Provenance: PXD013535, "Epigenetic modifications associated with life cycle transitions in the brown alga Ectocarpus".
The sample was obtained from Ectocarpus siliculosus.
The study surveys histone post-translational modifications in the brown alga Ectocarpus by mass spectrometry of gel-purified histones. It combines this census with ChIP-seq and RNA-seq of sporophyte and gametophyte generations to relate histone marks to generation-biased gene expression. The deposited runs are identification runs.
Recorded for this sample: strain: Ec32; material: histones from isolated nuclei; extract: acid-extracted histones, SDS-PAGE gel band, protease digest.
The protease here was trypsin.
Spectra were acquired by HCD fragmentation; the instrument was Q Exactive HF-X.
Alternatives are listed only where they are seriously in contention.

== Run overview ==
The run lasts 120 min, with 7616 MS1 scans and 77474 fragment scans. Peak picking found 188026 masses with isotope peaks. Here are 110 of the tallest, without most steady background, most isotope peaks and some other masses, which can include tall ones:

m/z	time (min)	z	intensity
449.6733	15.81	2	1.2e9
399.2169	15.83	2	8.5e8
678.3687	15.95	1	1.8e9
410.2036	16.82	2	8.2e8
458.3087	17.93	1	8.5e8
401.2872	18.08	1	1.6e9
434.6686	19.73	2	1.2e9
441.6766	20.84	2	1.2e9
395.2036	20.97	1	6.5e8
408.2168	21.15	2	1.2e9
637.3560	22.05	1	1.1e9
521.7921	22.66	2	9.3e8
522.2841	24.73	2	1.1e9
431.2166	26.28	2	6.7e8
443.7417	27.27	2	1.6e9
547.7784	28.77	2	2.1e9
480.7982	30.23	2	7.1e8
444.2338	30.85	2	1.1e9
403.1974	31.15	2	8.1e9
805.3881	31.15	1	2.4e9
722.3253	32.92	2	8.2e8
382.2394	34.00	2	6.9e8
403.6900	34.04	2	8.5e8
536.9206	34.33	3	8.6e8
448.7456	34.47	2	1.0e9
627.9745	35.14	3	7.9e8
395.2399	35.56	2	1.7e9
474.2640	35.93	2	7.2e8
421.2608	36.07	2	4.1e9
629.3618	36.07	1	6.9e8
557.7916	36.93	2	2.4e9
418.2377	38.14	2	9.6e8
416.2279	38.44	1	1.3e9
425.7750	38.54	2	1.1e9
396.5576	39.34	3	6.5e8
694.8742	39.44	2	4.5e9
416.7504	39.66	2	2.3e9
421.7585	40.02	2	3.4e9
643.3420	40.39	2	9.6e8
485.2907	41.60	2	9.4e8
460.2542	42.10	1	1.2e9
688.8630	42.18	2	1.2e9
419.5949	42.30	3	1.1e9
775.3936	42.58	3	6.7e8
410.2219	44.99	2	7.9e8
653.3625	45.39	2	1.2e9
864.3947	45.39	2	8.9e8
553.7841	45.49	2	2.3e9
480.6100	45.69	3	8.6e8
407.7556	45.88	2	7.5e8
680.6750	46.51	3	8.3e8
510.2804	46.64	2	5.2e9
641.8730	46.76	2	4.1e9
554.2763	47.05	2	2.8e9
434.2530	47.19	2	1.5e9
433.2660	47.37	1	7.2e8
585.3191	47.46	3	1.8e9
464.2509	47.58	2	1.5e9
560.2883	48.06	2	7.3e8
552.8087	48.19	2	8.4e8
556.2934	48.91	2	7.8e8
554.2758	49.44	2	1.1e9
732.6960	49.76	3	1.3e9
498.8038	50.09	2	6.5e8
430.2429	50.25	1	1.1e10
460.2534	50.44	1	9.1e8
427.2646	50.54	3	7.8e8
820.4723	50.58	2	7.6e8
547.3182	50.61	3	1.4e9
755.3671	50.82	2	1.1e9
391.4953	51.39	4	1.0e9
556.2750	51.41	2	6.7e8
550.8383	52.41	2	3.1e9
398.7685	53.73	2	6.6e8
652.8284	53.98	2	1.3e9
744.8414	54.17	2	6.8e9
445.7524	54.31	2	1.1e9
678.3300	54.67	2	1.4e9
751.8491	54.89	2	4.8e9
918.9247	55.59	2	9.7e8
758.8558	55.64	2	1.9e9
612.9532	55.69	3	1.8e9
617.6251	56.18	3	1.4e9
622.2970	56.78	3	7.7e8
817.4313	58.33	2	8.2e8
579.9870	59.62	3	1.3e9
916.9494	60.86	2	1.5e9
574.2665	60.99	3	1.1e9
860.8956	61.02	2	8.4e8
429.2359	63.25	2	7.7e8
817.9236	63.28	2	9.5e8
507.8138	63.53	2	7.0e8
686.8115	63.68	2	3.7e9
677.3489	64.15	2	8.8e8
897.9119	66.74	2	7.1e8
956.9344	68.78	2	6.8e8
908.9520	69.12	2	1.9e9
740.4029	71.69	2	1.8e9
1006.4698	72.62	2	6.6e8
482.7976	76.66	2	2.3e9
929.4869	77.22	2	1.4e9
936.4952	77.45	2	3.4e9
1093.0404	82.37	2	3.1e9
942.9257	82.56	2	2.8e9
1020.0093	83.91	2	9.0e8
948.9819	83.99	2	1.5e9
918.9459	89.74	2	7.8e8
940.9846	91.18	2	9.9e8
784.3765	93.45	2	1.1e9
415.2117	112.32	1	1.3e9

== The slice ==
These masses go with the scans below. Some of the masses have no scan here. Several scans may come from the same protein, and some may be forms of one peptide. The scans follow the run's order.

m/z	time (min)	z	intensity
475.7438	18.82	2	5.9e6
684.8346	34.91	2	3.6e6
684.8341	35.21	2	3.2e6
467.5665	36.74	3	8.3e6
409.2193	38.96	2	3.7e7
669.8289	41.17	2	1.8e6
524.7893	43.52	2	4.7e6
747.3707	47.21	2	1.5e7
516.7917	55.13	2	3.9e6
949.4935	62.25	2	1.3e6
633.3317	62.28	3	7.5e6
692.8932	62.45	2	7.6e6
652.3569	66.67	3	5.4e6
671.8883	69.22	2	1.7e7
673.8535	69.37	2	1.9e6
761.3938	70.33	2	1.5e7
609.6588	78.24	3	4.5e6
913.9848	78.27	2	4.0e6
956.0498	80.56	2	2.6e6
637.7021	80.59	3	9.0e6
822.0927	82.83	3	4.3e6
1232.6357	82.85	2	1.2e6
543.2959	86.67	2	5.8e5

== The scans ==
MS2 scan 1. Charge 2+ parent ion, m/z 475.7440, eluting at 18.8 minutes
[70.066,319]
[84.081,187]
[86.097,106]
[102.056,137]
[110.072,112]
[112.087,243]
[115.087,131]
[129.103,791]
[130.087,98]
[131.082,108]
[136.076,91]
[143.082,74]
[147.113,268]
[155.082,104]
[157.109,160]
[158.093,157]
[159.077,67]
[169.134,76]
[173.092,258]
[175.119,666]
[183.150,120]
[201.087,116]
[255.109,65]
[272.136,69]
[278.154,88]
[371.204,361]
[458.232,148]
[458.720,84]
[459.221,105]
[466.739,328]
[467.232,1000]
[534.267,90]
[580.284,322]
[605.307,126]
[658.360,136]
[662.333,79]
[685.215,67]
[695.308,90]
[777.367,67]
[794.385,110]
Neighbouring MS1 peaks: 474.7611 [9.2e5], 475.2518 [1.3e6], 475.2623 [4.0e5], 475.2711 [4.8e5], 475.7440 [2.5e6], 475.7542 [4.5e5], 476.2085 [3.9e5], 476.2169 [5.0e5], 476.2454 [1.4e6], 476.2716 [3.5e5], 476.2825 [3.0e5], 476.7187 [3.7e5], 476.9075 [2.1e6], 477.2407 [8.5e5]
Best hit: RVDYAGNR (high, 99%)
Protein: Epimerase/dehydrogenase (Esi_0125_0030, D7FJ06)
Ions assigned:
ion	m/z
R-17 immonium	112.087
Y immonium	136.076
y1-18	157.109
y1-17	158.093
y1	175.119
y2-17	272.136
b3	371.204
precursor-18^2+	466.739
precursor-17^2+	467.232
b4	534.267
y5	580.284
b5	605.307
b6	662.333
y6	695.308
y7-17	777.367
y7	794.385

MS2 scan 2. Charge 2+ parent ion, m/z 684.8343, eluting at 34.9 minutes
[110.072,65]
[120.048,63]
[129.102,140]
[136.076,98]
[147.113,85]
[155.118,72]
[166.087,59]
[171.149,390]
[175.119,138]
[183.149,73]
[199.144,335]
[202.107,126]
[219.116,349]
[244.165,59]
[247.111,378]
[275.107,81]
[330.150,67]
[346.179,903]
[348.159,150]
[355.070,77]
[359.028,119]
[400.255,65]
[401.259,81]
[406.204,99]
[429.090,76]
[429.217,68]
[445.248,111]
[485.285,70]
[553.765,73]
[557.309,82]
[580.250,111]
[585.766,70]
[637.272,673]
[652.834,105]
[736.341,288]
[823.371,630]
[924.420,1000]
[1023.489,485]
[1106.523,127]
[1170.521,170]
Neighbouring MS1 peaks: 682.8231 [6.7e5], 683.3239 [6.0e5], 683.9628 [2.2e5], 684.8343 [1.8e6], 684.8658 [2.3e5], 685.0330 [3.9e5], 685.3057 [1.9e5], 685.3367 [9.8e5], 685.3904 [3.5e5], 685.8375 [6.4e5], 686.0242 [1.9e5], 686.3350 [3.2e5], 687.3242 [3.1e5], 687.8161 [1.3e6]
Best hit: VVM[Oxidation]VTSVGC[Propionamide]GSSR (fairly high, 90%)
Protein: Epimerase/dehydrogenase (Esi_0125_0030, D7FJ06)
Ions assigned:
ion	m/z
a2	171.149
y1	175.119
b2	199.144
int. VM[Oxidation]-28	219.116
int. VM[Oxidation]	247.111
int. M[Oxidation]VT-18	330.150
b3	346.179
int. M[Oxidation]VT	348.159
y4	406.204
b4	445.248
y11-64^2+	553.765
y5	580.250
y11^2+	585.766
y6	637.272
precursor-64^2+	652.834
y7	736.341
y8	823.371
y9	924.420
y10	1023.489
y11-64	1106.523
y11	1170.521

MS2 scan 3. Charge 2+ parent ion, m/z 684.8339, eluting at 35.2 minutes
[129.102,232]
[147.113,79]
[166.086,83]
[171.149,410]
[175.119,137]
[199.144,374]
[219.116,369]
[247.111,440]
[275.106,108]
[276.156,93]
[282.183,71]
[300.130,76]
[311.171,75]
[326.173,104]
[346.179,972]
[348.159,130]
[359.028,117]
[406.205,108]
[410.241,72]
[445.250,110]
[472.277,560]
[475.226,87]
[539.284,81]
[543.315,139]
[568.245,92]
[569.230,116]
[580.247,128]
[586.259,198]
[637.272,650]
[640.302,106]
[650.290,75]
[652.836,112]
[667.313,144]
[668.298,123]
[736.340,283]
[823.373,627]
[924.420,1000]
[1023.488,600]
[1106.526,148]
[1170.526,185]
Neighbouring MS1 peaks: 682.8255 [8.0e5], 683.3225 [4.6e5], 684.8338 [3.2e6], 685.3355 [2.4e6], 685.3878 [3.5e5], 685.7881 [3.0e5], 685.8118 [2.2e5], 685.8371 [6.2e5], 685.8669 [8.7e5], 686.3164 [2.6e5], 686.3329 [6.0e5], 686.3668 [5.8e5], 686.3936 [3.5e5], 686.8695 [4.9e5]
Same precursor as scan 2 and at about the same time. The peaks in common include that scan's y4, y5, y6, y7, y8, y9, y10 and y11.
Best hit: VVM[Oxidation]VTSVGC[Propionamide]GSSR (fairly high, 90%)
Protein: Epimerase/dehydrogenase (Esi_0125_0030, D7FJ06)
Ions assigned:
ion	m/z
a2	171.149
y1	175.119
b2	199.144
int. VM[Oxidation]-28	219.116
int. VM[Oxidation]	247.111
b3-64	282.183
b3	346.179
int. M[Oxidation]VT	348.159
y4	406.205
b4	445.250
y5	580.247
y6	637.272
precursor-64^2+	652.836
y7	736.340
y8	823.373
y9	924.420
y10	1023.488
y11-64	1106.526
y11	1170.526

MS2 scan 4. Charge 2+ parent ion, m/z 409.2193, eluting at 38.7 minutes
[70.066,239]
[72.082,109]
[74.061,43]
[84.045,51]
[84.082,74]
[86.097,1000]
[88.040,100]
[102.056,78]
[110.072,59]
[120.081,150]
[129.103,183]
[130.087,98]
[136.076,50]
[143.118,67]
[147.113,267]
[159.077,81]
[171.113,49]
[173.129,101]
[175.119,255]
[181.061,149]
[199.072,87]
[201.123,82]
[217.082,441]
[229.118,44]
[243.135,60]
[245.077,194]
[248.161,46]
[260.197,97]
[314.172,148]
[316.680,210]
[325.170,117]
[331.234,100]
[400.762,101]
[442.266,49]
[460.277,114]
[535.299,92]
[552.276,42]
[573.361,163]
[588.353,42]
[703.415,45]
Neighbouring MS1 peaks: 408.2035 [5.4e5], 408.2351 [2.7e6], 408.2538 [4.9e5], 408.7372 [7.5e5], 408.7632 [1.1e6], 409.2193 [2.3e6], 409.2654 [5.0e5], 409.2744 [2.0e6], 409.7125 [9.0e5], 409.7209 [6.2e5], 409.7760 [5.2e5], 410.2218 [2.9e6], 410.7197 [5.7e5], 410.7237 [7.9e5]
Best hit: DELEAIK (fairly high, 90%)
Protein: Epimerase/dehydrogenase (Esi_0125_0030, D7FJ06)
Ions assigned:
ion	m/z
E-18 immonium	84.045
K-17 immonium	84.082
L/I immonium	86.097
a1	88.040
E immonium	102.056
y1-18	129.103
y1-17	130.087
y1	147.113
a2	217.082
int. EL	243.135
b2	245.077
y2	260.197
int. LEA	314.172
y3	331.234
y4-18	442.266
y4	460.277
y5	573.361

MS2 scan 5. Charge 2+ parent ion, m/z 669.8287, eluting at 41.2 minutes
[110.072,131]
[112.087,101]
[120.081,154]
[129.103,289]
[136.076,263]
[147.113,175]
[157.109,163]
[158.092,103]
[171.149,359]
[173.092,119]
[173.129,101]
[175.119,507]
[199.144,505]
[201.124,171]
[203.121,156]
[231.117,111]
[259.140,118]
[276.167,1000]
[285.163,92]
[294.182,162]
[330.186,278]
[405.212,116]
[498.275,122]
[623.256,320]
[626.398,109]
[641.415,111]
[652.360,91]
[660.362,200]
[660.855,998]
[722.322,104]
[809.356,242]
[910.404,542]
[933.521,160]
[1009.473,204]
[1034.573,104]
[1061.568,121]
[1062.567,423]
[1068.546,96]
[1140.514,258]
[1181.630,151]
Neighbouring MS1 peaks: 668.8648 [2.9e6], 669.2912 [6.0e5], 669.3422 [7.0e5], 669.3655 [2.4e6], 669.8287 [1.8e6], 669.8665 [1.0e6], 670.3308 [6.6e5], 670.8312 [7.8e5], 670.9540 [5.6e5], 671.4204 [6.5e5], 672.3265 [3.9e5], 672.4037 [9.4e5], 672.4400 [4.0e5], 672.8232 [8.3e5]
Compared with scan 3, this peptide measures about 30.01 Da lighter. Recurring here: scan 3's b2 and y1. Shifted by that mass: that scan's y11 to 1140.514.
Best hit: VVMVTSVGC[Carbamidomethyl]GSSR (high, 99%)
Protein: Epimerase/dehydrogenase (Esi_0125_0030, D7FJ06)
Ions assigned:
ion	m/z
R-17 immonium	112.087
y1-18	157.109
y1-17	158.092
a2	171.149
y1	175.119
b2	199.144
b3	330.186
y6	623.256
y7	722.322
y8	809.356
y9	910.404
y10	1009.473
y11	1140.514

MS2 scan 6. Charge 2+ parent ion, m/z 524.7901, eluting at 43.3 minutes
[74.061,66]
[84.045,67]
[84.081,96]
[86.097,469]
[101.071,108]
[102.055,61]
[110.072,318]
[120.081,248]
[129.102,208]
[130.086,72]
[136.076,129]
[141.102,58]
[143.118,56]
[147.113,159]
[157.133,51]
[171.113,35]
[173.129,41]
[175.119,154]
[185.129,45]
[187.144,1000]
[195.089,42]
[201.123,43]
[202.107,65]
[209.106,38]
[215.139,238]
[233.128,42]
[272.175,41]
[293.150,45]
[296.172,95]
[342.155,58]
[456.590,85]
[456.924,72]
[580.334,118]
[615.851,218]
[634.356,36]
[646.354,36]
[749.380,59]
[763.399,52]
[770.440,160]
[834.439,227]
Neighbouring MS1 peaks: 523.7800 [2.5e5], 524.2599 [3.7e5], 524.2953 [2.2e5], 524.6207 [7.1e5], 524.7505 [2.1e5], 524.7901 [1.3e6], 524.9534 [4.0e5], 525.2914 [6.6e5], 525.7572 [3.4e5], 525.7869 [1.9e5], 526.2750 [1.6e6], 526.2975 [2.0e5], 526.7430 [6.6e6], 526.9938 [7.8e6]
Best hit: TLAENM[Oxidation]LLK (high, 99%)
Protein: Epimerase/dehydrogenase (Esi_0125_0030, D7FJ06)
Ions assigned:
ion	m/z
a1	74.061
E-18 immonium	84.045
K-17 immonium	84.081
L/I immonium	86.097
E immonium	102.055
y1-18	129.102
y1-17	130.086
y1	147.113
int. LA-28	157.133
int. LA	185.129
a2	187.144
b2	215.139
y5	634.356
y6	763.399
y7-64	770.440
y7	834.439

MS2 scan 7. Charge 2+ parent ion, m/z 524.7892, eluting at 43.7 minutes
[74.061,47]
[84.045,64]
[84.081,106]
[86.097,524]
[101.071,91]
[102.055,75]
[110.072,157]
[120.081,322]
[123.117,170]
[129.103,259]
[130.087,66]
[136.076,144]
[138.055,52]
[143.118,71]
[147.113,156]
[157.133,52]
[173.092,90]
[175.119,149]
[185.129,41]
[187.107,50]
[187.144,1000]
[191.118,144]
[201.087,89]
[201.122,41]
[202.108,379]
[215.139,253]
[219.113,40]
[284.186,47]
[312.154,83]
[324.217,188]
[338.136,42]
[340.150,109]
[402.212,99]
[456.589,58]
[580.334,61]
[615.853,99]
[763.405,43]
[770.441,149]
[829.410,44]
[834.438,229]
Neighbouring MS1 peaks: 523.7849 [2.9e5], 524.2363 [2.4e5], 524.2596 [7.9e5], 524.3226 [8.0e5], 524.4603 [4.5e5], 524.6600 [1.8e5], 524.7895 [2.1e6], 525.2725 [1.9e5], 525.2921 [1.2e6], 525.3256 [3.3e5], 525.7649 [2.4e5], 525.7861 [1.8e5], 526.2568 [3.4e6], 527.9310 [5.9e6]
Same precursor as scan 6 and at about the same time. The peaks in common include that scan's b2, y1, y6 and y7.
Best hit: TLAENM[Oxidation]LLK (fairly high, 90%)
Protein: Epimerase/dehydrogenase (Esi_0125_0030, D7FJ06)
Ions assigned:
ion	m/z
a1	74.061
E-18 immonium	84.045
K-17 immonium	84.081
L/I immonium	86.097
E immonium	102.055
y1-18	129.103
y1-17	130.087
y1	147.113
a2	187.144
b2	215.139
y6	763.405
y7-64	770.441
y7	834.438

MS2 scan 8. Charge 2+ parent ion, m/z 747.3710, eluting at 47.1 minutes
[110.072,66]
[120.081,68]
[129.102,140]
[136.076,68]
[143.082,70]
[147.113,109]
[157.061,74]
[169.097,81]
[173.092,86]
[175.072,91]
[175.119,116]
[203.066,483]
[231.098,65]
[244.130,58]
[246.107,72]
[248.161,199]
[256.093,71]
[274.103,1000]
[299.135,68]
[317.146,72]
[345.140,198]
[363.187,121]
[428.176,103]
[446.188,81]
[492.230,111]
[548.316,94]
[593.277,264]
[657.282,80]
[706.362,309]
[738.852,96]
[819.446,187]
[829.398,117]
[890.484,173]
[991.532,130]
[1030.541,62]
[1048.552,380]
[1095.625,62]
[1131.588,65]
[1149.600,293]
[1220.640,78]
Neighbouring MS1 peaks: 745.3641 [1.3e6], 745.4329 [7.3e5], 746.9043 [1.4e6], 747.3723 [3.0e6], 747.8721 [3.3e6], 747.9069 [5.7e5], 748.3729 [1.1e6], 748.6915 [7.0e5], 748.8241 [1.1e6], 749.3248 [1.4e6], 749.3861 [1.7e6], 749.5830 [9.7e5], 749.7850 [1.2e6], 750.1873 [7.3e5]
Best hit: SDAATGTAILTEDTK (high, 99%)
Protein: Epimerase/dehydrogenase (Esi_0125_0030, D7FJ06)
Ions assigned:
ion	m/z
y1-18	129.102
int. AA	143.082
y1	147.113
int. AT	173.092
a2	175.072
b2	203.066
int. TE	231.098
int. AAT	244.130
a3	246.107
y2	248.161
b3-18	256.093
b3	274.103
a4	317.146
b4	345.140
y3	363.187
b5-18	428.176
b5	446.188
y4	492.230
y5	593.277
b8-18	657.282
y6	706.362
precursor-17^2+	738.852
y7	819.446
y8	890.484
y9	991.532
y10-18	1030.541
y10	1048.552
y11-18	1131.588
y11	1149.600
y12	1220.640

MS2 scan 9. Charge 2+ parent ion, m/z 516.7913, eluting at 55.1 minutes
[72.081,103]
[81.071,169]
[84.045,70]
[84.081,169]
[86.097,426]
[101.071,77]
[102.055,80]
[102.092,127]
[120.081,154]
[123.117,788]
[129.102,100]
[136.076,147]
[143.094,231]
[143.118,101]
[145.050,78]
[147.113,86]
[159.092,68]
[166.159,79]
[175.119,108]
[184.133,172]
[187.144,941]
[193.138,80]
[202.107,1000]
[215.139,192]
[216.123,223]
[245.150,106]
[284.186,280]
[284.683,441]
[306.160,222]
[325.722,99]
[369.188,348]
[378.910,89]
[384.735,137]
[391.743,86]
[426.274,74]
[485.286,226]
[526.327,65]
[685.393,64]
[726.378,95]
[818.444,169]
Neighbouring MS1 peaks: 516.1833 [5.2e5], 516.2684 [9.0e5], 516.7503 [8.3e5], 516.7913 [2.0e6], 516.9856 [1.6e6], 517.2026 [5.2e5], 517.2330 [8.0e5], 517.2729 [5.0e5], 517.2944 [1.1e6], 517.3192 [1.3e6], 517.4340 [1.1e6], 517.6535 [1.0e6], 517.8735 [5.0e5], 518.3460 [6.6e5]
Against scan 7, this peptide measures about 16.00 Da lighter. Recurring here: scan 7's b2 and y1. Moved by the same mass: that scan's y7 to 818.444.
Best hit: TLAENMLLK (fairly high, 90%)
Protein: Epimerase/dehydrogenase (Esi_0125_0030, D7FJ06)
Ions assigned:
ion	m/z
E-18 immonium	84.045
K-17 immonium	84.081
L/I immonium	86.097
E immonium	102.055
y1-18	129.102
y1	147.113
a2	187.144
b2	215.139
y7	818.444

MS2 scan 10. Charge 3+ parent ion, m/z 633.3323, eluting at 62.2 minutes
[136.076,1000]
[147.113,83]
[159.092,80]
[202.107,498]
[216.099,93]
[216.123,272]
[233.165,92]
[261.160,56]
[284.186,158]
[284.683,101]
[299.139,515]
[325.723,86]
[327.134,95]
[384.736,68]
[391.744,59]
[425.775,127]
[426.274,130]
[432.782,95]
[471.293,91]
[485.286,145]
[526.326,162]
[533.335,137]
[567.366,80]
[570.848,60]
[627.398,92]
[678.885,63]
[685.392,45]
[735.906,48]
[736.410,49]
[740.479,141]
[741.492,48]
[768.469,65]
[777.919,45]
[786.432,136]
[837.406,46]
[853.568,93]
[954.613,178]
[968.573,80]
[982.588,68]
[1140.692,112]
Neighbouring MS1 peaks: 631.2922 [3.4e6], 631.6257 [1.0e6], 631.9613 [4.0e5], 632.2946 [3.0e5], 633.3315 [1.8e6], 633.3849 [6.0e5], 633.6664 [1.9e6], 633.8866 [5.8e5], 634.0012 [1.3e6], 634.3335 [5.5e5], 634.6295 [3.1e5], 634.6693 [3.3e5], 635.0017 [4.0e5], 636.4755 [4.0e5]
Best hit: YYTNSEWTIIRPGGLK (high, 99%)
Protein: Epimerase/dehydrogenase (Esi_0125_0030, D7FJ06)
Ions assigned:
ion	m/z
Y immonium	136.076
y1	147.113
W immonium	159.092
int. TN	216.099
a2	299.139
b2	327.134
y5	471.293
y10^2+	570.848
y6	627.398
y12^2+	678.885
y13^2+	735.906
y13^2+ M+1	736.410
y7	740.479
y14-17^2+	777.919
y14^2+	786.432
y8	853.568
y9	954.613
y10	1140.692

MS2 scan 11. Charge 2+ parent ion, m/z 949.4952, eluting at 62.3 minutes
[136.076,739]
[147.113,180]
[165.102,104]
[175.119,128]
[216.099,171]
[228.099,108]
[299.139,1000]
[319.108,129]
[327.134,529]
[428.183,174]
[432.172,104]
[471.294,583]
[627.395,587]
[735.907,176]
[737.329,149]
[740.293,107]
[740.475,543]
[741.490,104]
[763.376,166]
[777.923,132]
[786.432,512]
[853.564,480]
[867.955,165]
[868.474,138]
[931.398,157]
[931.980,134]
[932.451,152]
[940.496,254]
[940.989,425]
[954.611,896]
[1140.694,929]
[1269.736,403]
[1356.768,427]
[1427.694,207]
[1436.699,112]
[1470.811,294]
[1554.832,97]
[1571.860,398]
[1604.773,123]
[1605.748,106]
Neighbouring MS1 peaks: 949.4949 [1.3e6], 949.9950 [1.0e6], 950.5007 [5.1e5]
Same neutral mass as scan 10, in a different charge state and at about the same time. Recurring here: that scan's y5, y6, y7, y8, y9, y10, y13^2+ and y14^2+.
Best hit: YYTNSEWTIIRPGGLK (high, 99%)
Protein: Epimerase/dehydrogenase (Esi_0125_0030, D7FJ06)
Ions assigned:
ion	m/z
Y immonium	136.076
y1	147.113
int. TN	216.099
a2	299.139
b2	327.134
b3	428.183
int. TNSE	432.172
y5	471.294
y6	627.395
y13^2+	735.907
b6-18	740.293
y7	740.475
y14-17^2+	777.923
y14^2+	786.432
y8	853.564
precursor-18^2+	940.496
precursor-17^2+	940.989
y9	954.611
y10	1140.694
y11	1269.736
y12	1356.768
b11	1427.694
y13	1470.811
y14-17	1554.832
y14	1571.860

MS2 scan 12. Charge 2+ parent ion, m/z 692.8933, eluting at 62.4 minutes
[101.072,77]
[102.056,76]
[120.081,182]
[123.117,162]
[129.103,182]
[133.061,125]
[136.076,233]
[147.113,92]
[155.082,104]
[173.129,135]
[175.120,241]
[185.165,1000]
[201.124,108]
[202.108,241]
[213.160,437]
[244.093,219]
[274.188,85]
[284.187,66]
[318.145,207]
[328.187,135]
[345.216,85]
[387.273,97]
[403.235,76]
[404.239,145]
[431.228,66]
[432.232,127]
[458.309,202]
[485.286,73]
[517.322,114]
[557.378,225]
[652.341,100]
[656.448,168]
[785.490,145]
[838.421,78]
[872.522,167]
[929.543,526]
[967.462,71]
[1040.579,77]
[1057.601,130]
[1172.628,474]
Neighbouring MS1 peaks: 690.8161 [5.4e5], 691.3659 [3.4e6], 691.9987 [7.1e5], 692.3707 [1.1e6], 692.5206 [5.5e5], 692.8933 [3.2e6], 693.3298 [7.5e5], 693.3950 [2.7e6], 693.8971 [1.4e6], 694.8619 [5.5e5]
Best hit: LVDQGSEVVALVR (high, 99%)
Protein: Epimerase/dehydrogenase (Esi_0125_0030, D7FJ06)
Ions assigned:
ion	m/z
Q immonium	101.072
E immonium	102.056
y1	175.120
a2	185.165
b2	213.160
int. DQ	244.093
y2	274.188
b3	328.187
y3	387.273
y4	458.309
y5	557.378
y6	656.448
y7	785.490
y8	872.522
y9	929.543
y10-17	1040.579
y10	1057.601
y11	1172.628

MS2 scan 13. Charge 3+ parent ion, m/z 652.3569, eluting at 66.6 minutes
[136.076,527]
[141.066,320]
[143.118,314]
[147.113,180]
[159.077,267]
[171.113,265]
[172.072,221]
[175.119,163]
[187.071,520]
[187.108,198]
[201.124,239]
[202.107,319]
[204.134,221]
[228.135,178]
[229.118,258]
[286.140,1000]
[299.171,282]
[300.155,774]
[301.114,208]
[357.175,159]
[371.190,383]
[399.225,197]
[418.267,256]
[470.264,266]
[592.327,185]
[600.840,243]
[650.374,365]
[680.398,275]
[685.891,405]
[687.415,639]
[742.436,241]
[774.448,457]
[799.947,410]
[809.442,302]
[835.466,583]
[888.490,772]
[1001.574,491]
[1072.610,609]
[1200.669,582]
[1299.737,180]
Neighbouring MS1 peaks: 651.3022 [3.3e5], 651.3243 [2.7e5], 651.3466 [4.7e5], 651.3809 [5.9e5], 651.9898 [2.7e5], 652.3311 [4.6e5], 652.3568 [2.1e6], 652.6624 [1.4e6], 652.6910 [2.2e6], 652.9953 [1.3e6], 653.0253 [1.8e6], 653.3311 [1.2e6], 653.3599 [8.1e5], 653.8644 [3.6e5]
Best hit: ADVADLAVQALNSPSTVRK (high, 99%)
Protein: Epimerase/dehydrogenase (Esi_0125_0030, D7FJ06)
Ions assigned:
ion	m/z
int. VA-28	143.118
y1	147.113
a2	159.077
int. VA	171.113
b2	187.071
int. TV	201.124
int. VQ	228.135
int. DL	229.118
b3	286.140
int. AVQ	299.171
int. ADL	300.155
b4	357.175
int. ADLA	371.190
int. VADL	399.225
y11-17^2+	592.327
y11^2+	600.840
y12^2+	650.374
y13^2+	685.891
y6	687.415
y14^2+	742.436
y7	774.448
y15^2+	799.947
y16^2+	835.466
y8	888.490
y9	1001.574
y10	1072.610
y11	1200.669
y12	1299.737
Looks chimeric with: GNELTAQGYNVEYVTIGK [z=3] - b2 172.072, y2 204.134, b3 301.114, y4 418.267, y6 680.398, y7 809.442

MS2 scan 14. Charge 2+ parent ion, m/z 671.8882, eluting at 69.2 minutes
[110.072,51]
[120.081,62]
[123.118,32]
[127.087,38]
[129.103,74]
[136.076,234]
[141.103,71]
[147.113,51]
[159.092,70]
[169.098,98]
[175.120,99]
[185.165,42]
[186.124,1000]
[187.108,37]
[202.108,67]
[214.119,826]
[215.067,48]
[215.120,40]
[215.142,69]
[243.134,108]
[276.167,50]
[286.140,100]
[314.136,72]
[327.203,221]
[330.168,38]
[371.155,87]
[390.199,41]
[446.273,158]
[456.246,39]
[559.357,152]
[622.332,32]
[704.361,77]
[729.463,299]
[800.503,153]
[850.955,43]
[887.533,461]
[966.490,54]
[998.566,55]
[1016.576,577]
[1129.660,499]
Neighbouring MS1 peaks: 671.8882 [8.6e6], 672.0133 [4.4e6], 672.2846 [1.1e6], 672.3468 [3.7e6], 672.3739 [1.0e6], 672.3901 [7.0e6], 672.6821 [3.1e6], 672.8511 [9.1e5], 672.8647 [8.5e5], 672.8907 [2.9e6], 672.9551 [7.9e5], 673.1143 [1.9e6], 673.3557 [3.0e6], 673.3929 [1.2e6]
Best hit: NVIESAGILGITR (high, 99%)
Protein: Epimerase/dehydrogenase (Esi_0125_0030, D7FJ06)
Ions assigned:
ion	m/z
y1	175.120
a2	186.124
b2	214.119
int. IE	243.134
y2	276.167
b3	327.203
int. IES	330.168
y4	446.273
b4	456.246
y5	559.357
y7	729.463
y8	800.503
y9	887.533
y10-18	998.566
y10	1016.576
y11	1129.660

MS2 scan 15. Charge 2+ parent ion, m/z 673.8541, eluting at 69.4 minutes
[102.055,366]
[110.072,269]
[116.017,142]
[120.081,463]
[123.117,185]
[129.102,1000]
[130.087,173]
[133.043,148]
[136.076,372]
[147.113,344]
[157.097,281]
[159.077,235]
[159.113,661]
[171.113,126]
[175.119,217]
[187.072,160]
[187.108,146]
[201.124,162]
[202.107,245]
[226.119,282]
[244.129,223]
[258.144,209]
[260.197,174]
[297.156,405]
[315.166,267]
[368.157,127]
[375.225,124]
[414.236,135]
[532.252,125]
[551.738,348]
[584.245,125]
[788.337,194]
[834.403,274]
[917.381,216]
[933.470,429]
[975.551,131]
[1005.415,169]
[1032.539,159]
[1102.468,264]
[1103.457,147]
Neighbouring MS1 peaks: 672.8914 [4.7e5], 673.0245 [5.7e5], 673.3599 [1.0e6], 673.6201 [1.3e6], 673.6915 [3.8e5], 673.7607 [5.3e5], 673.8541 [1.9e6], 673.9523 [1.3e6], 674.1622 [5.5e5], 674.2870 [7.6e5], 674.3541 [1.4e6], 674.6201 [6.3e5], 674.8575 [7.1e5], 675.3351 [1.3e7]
Best hit: GVSAVVC[Carbamidomethyl]DALDLK (high, 99%)
Protein: Epimerase/dehydrogenase (Esi_0125_0030, D7FJ06)
Ions assigned:
ion	m/z
a2	129.102
y1-17	130.087
C(cam) immonium	133.043
y1	147.113
b2	157.097
int. SA	159.077
int. VS-28	159.113
int. AV	171.113
int. DA	187.072
int. VS	187.108
b3-18	226.119
b3	244.129
int. VSA	258.144
y2	260.197
b4-18	297.156
b4	315.166
y3	375.225
b5	414.236
y7	834.403
y8	933.470
y9	1032.539

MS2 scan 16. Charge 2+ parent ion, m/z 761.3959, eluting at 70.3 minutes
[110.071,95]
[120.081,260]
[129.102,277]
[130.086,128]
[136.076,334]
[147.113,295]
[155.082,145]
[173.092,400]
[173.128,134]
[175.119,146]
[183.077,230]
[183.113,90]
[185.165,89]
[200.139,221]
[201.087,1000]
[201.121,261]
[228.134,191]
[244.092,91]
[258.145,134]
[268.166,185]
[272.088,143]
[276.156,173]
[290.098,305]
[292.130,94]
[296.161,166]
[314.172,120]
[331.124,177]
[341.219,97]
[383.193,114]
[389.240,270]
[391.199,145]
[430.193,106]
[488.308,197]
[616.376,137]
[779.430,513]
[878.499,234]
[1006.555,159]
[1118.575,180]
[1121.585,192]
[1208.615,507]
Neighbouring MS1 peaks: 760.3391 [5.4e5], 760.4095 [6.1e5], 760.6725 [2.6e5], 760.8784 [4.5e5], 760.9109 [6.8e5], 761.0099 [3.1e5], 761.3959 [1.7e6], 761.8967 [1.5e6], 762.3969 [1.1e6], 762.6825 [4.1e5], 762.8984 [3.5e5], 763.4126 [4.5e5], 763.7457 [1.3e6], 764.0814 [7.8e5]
Best hit: EAISDQVYQVLEK (high, 99%)
Protein: Epimerase/dehydrogenase (Esi_0125_0030, D7FJ06)
Ions assigned:
ion	m/z
y1-18	129.102
y1-17	130.086
Y immonium	136.076
y1	147.113
a2	173.092
int. IS-28	173.128
b2-18	183.077
int. IS-18	183.113
int. QV-28	200.139
b2	201.087
int. IS	201.121
int. QV	228.134
int. DQ	244.092
y2-18	258.145
y2	276.156
int. YQ	292.130
b3-18	296.161
b3	314.172
int. SDQ	331.124
int. QVL	341.219
b4-18	383.193
y3	389.240
int. QVY	391.199
int. SDQV	430.193
y4	488.308
y6	779.430
y7	878.499
y8	1006.555
y9	1121.585
y10	1208.615

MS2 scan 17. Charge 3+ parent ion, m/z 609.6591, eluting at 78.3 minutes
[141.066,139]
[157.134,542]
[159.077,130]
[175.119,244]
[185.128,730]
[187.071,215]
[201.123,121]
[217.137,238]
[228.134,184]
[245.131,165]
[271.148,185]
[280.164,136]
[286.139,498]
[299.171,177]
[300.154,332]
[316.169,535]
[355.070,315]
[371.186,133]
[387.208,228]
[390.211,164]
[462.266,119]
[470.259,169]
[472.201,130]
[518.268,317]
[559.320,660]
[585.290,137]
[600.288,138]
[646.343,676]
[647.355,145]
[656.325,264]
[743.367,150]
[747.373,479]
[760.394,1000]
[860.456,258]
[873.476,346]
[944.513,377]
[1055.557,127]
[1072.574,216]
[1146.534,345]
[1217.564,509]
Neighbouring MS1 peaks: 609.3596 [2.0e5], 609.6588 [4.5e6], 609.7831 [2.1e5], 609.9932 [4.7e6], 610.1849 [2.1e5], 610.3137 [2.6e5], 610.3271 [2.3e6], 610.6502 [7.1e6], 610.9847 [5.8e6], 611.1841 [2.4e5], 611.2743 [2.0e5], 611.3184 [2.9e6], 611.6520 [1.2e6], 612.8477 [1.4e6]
Relative to scan 13, the neutral mass is about 128.09 Da lighter. The peaks in common include that scan's b2 and b3. Moved by the same mass: scan 13's y6 to 559.320 (y5 here), y8 to 760.394 (y7 here), y9 to 873.476 (y8 here), y10 to 944.513 (y9 here), y11 to 1072.574 (y10 here).
Best hit: ADVADLAVQALNSPSTVR (high, 99%)
Protein: Epimerase/dehydrogenase (Esi_0125_0030, D7FJ06)
Ions assigned:
ion	m/z
int. LA-28	157.134
a2	159.077
y1	175.119
int. LA	185.128
b2	187.071
int. TV	201.123
int. VQ	228.134
y5^2+	280.164
b3	286.139
int. AVQ	299.171
int. ADL	300.154
y4	462.266
b5	472.201
y5	559.320
b6	585.290
b7	656.325
y7-17	743.367
y7	760.394
y8	873.476
y9	944.513
y10-17	1055.557
y10	1072.574

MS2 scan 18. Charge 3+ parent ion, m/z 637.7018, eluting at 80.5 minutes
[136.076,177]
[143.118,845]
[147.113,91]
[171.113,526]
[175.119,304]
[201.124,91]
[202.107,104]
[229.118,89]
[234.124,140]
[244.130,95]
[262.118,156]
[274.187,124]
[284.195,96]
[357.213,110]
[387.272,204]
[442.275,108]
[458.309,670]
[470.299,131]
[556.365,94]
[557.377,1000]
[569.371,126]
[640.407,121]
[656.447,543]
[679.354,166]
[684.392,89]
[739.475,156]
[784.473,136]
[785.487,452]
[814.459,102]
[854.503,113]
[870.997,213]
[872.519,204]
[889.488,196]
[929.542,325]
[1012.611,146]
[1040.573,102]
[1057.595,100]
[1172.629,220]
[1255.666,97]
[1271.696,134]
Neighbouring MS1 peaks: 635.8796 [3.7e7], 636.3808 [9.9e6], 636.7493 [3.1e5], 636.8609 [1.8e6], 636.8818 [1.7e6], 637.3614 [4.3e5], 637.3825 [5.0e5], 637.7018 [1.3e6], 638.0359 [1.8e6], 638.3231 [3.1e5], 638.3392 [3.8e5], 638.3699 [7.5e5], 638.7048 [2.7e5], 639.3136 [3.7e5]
Relative to scan 12, this peptide measures about 526.31 Da heavier. Recurring here: that scan's y4, y5, y6, y7, y8, y9, y10 and y11. Shifted by that mass: that scan's b2 to 739.475 (b7 here), b3 to 854.503 (b8 here).
Best hit: AVIDKLVDQGSEVVALVR (high, 99%)
Protein: Epimerase/dehydrogenase (Esi_0125_0030, D7FJ06)
Ions assigned:
ion	m/z
a2	143.118
b2	171.113
y1	175.119
int. ID-28	201.124
int. ID	229.118
int. DK	244.130
y2	274.187
b3	284.195
int. IDK	357.213
y3	387.272
y4	458.309
int. IDKL	470.299
y5	557.377
b6	640.407
y6	656.447
b7	739.475
y7	785.487
y15^2+	814.459
b8	854.503
y16^2+	870.997
y8	872.519
y9	929.542
y10-17	1040.573
y10	1057.595
y11	1172.629
y12	1271.696

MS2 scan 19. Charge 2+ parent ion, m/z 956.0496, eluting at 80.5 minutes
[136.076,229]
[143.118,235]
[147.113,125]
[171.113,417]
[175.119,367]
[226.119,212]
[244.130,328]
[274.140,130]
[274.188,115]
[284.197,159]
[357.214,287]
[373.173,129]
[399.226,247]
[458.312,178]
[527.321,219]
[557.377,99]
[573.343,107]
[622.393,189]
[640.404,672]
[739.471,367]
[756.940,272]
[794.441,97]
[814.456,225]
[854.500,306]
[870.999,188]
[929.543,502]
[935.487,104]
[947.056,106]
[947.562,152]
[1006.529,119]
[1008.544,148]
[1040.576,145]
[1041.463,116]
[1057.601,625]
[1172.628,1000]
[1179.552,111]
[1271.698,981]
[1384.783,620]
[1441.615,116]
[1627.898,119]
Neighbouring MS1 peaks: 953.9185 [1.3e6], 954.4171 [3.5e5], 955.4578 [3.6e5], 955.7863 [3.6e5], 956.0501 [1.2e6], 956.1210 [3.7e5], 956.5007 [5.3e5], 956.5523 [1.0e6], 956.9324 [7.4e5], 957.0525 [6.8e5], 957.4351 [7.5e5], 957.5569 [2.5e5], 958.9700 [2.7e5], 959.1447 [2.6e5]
Same neutral mass as scan 18, at another charge and at about the same time. Shared peaks include that scan's y4, y5, y9, y10, y11, y12, y15^2+ and y16^2+.
Best hit: AVIDKLVDQGSEVVALVR (high, 99%)
Protein: Epimerase/dehydrogenase (Esi_0125_0030, D7FJ06)
Ions assigned:
ion	m/z
a2	143.118
b2	171.113
y1	175.119
int. DK	244.130
y2	274.188
b3	284.197
int. IDK	357.214
int. GSEV	373.173
b4	399.226
y4	458.312
b5	527.321
y5	557.377
b6-18	622.393
b6	640.404
b7	739.471
y14^2+	756.940
y15^2+	814.456
b8	854.500
y16^2+	870.999
y9	929.543
y10-17	1040.576
y10	1057.601
y11	1172.628
y12	1271.698
y13	1384.783
y15	1627.898

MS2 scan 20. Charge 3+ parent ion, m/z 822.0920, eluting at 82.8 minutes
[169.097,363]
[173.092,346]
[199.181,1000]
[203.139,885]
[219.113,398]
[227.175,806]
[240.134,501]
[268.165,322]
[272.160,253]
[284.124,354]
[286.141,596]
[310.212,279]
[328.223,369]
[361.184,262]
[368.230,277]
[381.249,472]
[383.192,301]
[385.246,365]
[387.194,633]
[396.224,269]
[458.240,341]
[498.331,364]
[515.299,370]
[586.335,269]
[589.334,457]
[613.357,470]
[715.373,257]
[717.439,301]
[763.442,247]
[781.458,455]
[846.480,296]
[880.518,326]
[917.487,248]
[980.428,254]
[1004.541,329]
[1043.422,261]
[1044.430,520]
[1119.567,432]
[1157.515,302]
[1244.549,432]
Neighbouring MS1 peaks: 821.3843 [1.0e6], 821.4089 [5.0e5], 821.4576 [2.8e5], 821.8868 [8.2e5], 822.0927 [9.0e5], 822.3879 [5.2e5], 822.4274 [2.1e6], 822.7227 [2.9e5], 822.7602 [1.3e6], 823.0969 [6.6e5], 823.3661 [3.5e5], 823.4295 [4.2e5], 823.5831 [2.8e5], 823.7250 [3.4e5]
Best hit: ILTAVDPAVQSSYDSAEKPAAFAL (high, 99%)
Protein: Epimerase/dehydrogenase (Esi_0125_0030, D7FJ06)
Ions assigned:
ion	m/z
int. PA	169.097
int. TA	173.092
a2	199.181
y2	203.139
int. AF	219.113
b2	227.175
int. PAA	240.134
int. PAV	268.165
int. TAV	272.160
int. DPA	284.124
int. AVD	286.141
b3-18	310.212
b3	328.223
int. KPAA	368.230
b4-18	381.249
int. AVDP	383.192
int. LTAV	385.246
int. PAVQ	396.224
int. PAAFA	458.240
b5	498.331
y6	589.334
b6	613.357
y7	717.439
b8-18	763.442
b8	781.458
y8	846.480
b9	880.518
y10	1004.541
y11	1119.567

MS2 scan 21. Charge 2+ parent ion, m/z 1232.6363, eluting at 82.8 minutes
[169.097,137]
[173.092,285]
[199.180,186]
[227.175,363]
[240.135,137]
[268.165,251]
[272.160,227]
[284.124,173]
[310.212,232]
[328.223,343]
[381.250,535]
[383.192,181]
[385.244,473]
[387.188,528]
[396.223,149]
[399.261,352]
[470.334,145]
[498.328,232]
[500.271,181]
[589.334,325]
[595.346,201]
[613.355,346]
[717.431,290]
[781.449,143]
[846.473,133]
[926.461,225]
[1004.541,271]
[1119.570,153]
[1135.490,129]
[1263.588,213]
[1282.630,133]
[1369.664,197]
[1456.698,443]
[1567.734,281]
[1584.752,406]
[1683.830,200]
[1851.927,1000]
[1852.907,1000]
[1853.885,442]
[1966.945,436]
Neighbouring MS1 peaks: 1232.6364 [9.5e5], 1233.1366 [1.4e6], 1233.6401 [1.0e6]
Same neutral mass as scan 20, at another charge and at about the same time. Shared peaks include scan 20's b5, b6, b8, y6, y7, y8, y10 and y11.
Best hit: ILTAVDPAVQSSYDSAEKPAAFAL (high, 99%)
Protein: Epimerase/dehydrogenase (Esi_0125_0030, D7FJ06)
Ions assigned:
ion	m/z
int. PA	169.097
int. TA	173.092
a2	199.180
b2	227.175
int. PAA	240.135
int. PAV	268.165
int. TAV	272.160
int. DPA	284.124
b3-18	310.212
b3	328.223
b4-18	381.250
int. AVDP	383.192
int. LTAV	385.244
int. TAVD	387.188
int. PAVQ	396.223
b4	399.261
a5	470.334
b5	498.328
y6	589.334
b6-18	595.346
b6	613.355
y7	717.431
b8	781.449
y8	846.473
y18^2+	926.461
y10	1004.541
y11	1119.570
y12	1282.630
y13	1369.664
y14	1456.698
y15-17	1567.734
y15	1584.752
y16	1683.830
y18	1851.927
y19	1966.945

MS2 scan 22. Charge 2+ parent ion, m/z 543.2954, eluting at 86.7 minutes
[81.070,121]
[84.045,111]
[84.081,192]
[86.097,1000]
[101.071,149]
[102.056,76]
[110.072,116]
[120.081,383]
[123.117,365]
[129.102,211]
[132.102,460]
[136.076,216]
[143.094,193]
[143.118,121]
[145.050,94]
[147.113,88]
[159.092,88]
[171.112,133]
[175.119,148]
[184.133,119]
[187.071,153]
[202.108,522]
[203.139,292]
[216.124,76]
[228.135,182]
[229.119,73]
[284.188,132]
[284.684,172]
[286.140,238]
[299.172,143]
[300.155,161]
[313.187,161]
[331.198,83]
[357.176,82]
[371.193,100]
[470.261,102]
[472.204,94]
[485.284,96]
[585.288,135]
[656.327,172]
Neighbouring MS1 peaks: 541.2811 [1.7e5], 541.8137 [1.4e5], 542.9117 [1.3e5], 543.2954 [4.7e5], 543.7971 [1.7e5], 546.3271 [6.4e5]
Relative to scan 17, the neutral mass is about 741.38 Da lighter. Recurring here: that scan's b2, b3, b5, b6 and b7. Shifted by that mass: scan 17's y8 to 132.102 (y1 here), y9 to 203.139 (y2 here), y10 to 331.198 (y3 here).
Best hit: ADVADLAVQAL (high, 99%)
Protein: Epimerase/dehydrogenase (Esi_0125_0030, D7FJ06)
Ions assigned:
ion	m/z
Q-17 immonium	84.045
L/I immonium	86.097
Q immonium	101.071
y1	132.102
b2	187.071
y2	203.139
b3	286.140
int. AVQ	299.172
int. ADL	300.155
y3-18	313.187
y3	331.198
b4	357.176
int. ADLA	371.193
b5	472.204
b6	585.288
b7	656.327

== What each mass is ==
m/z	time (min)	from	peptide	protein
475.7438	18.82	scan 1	RVDYAGNR	Epimerase/dehydrogenase (D7FJ06)
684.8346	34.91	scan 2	VVM[Oxidation]VTSVGC[Propionamide]GSSR	Epimerase/dehydrogenase (D7FJ06)
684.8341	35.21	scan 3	VVM[Oxidation]VTSVGC[Propionamide]GSSR	Epimerase/dehydrogenase (D7FJ06)
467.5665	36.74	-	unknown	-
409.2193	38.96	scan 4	DELEAIK	Epimerase/dehydrogenase (D7FJ06)
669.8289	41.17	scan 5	VVMVTSVGC[Carbamidomethyl]GSSR	Epimerase/dehydrogenase (D7FJ06)
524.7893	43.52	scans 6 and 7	TLAENM[Oxidation]LLK	Epimerase/dehydrogenase (D7FJ06)
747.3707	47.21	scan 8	SDAATGTAILTEDTK	Epimerase/dehydrogenase (D7FJ06)
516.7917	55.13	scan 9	TLAENMLLK	Epimerase/dehydrogenase (D7FJ06)
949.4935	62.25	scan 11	YYTNSEWTIIRPGGLK	Epimerase/dehydrogenase (D7FJ06)
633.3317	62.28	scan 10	YYTNSEWTIIRPGGLK	Epimerase/dehydrogenase (D7FJ06)
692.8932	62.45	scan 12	LVDQGSEVVALVR	Epimerase/dehydrogenase (D7FJ06)
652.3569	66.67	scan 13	ADVADLAVQALNSPSTVRK	Epimerase/dehydrogenase (D7FJ06)
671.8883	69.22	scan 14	NVIESAGILGITR	Epimerase/dehydrogenase (D7FJ06)
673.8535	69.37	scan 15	GVSAVVC[Carbamidomethyl]DALDLK	Epimerase/dehydrogenase (D7FJ06)
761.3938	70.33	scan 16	EAISDQVYQVLEK	Epimerase/dehydrogenase (D7FJ06)
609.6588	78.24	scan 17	ADVADLAVQALNSPSTVR	Epimerase/dehydrogenase (D7FJ06)
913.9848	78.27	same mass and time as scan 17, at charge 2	ADVADLAVQALNSPSTVR	Epimerase/dehydrogenase (D7FJ06)
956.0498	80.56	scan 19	AVIDKLVDQGSEVVALVR	Epimerase/dehydrogenase (D7FJ06)
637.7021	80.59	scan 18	AVIDKLVDQGSEVVALVR	Epimerase/dehydrogenase (D7FJ06)
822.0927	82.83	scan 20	ILTAVDPAVQSSYDSAEKPAAFAL	Epimerase/dehydrogenase (D7FJ06)
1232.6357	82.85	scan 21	ILTAVDPAVQSSYDSAEKPAAFAL	Epimerase/dehydrogenase (D7FJ06)
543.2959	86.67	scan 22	ADVADLAVQAL	Epimerase/dehydrogenase (D7FJ06)

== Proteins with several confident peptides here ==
- Scans 1, 2, 3, 4, 5, 6, 7, 8, 9, 10, 11, 12, 13, 14, 15, 16, 17, 18, 19, 20, 21 and 22: 15 peptides of Epimerase/dehydrogenase (Esi_0125_0030, D7FJ06). These scans cover residues 63-80, 86-105, 132-178, 184-223 and 231-273 of its 273 residues.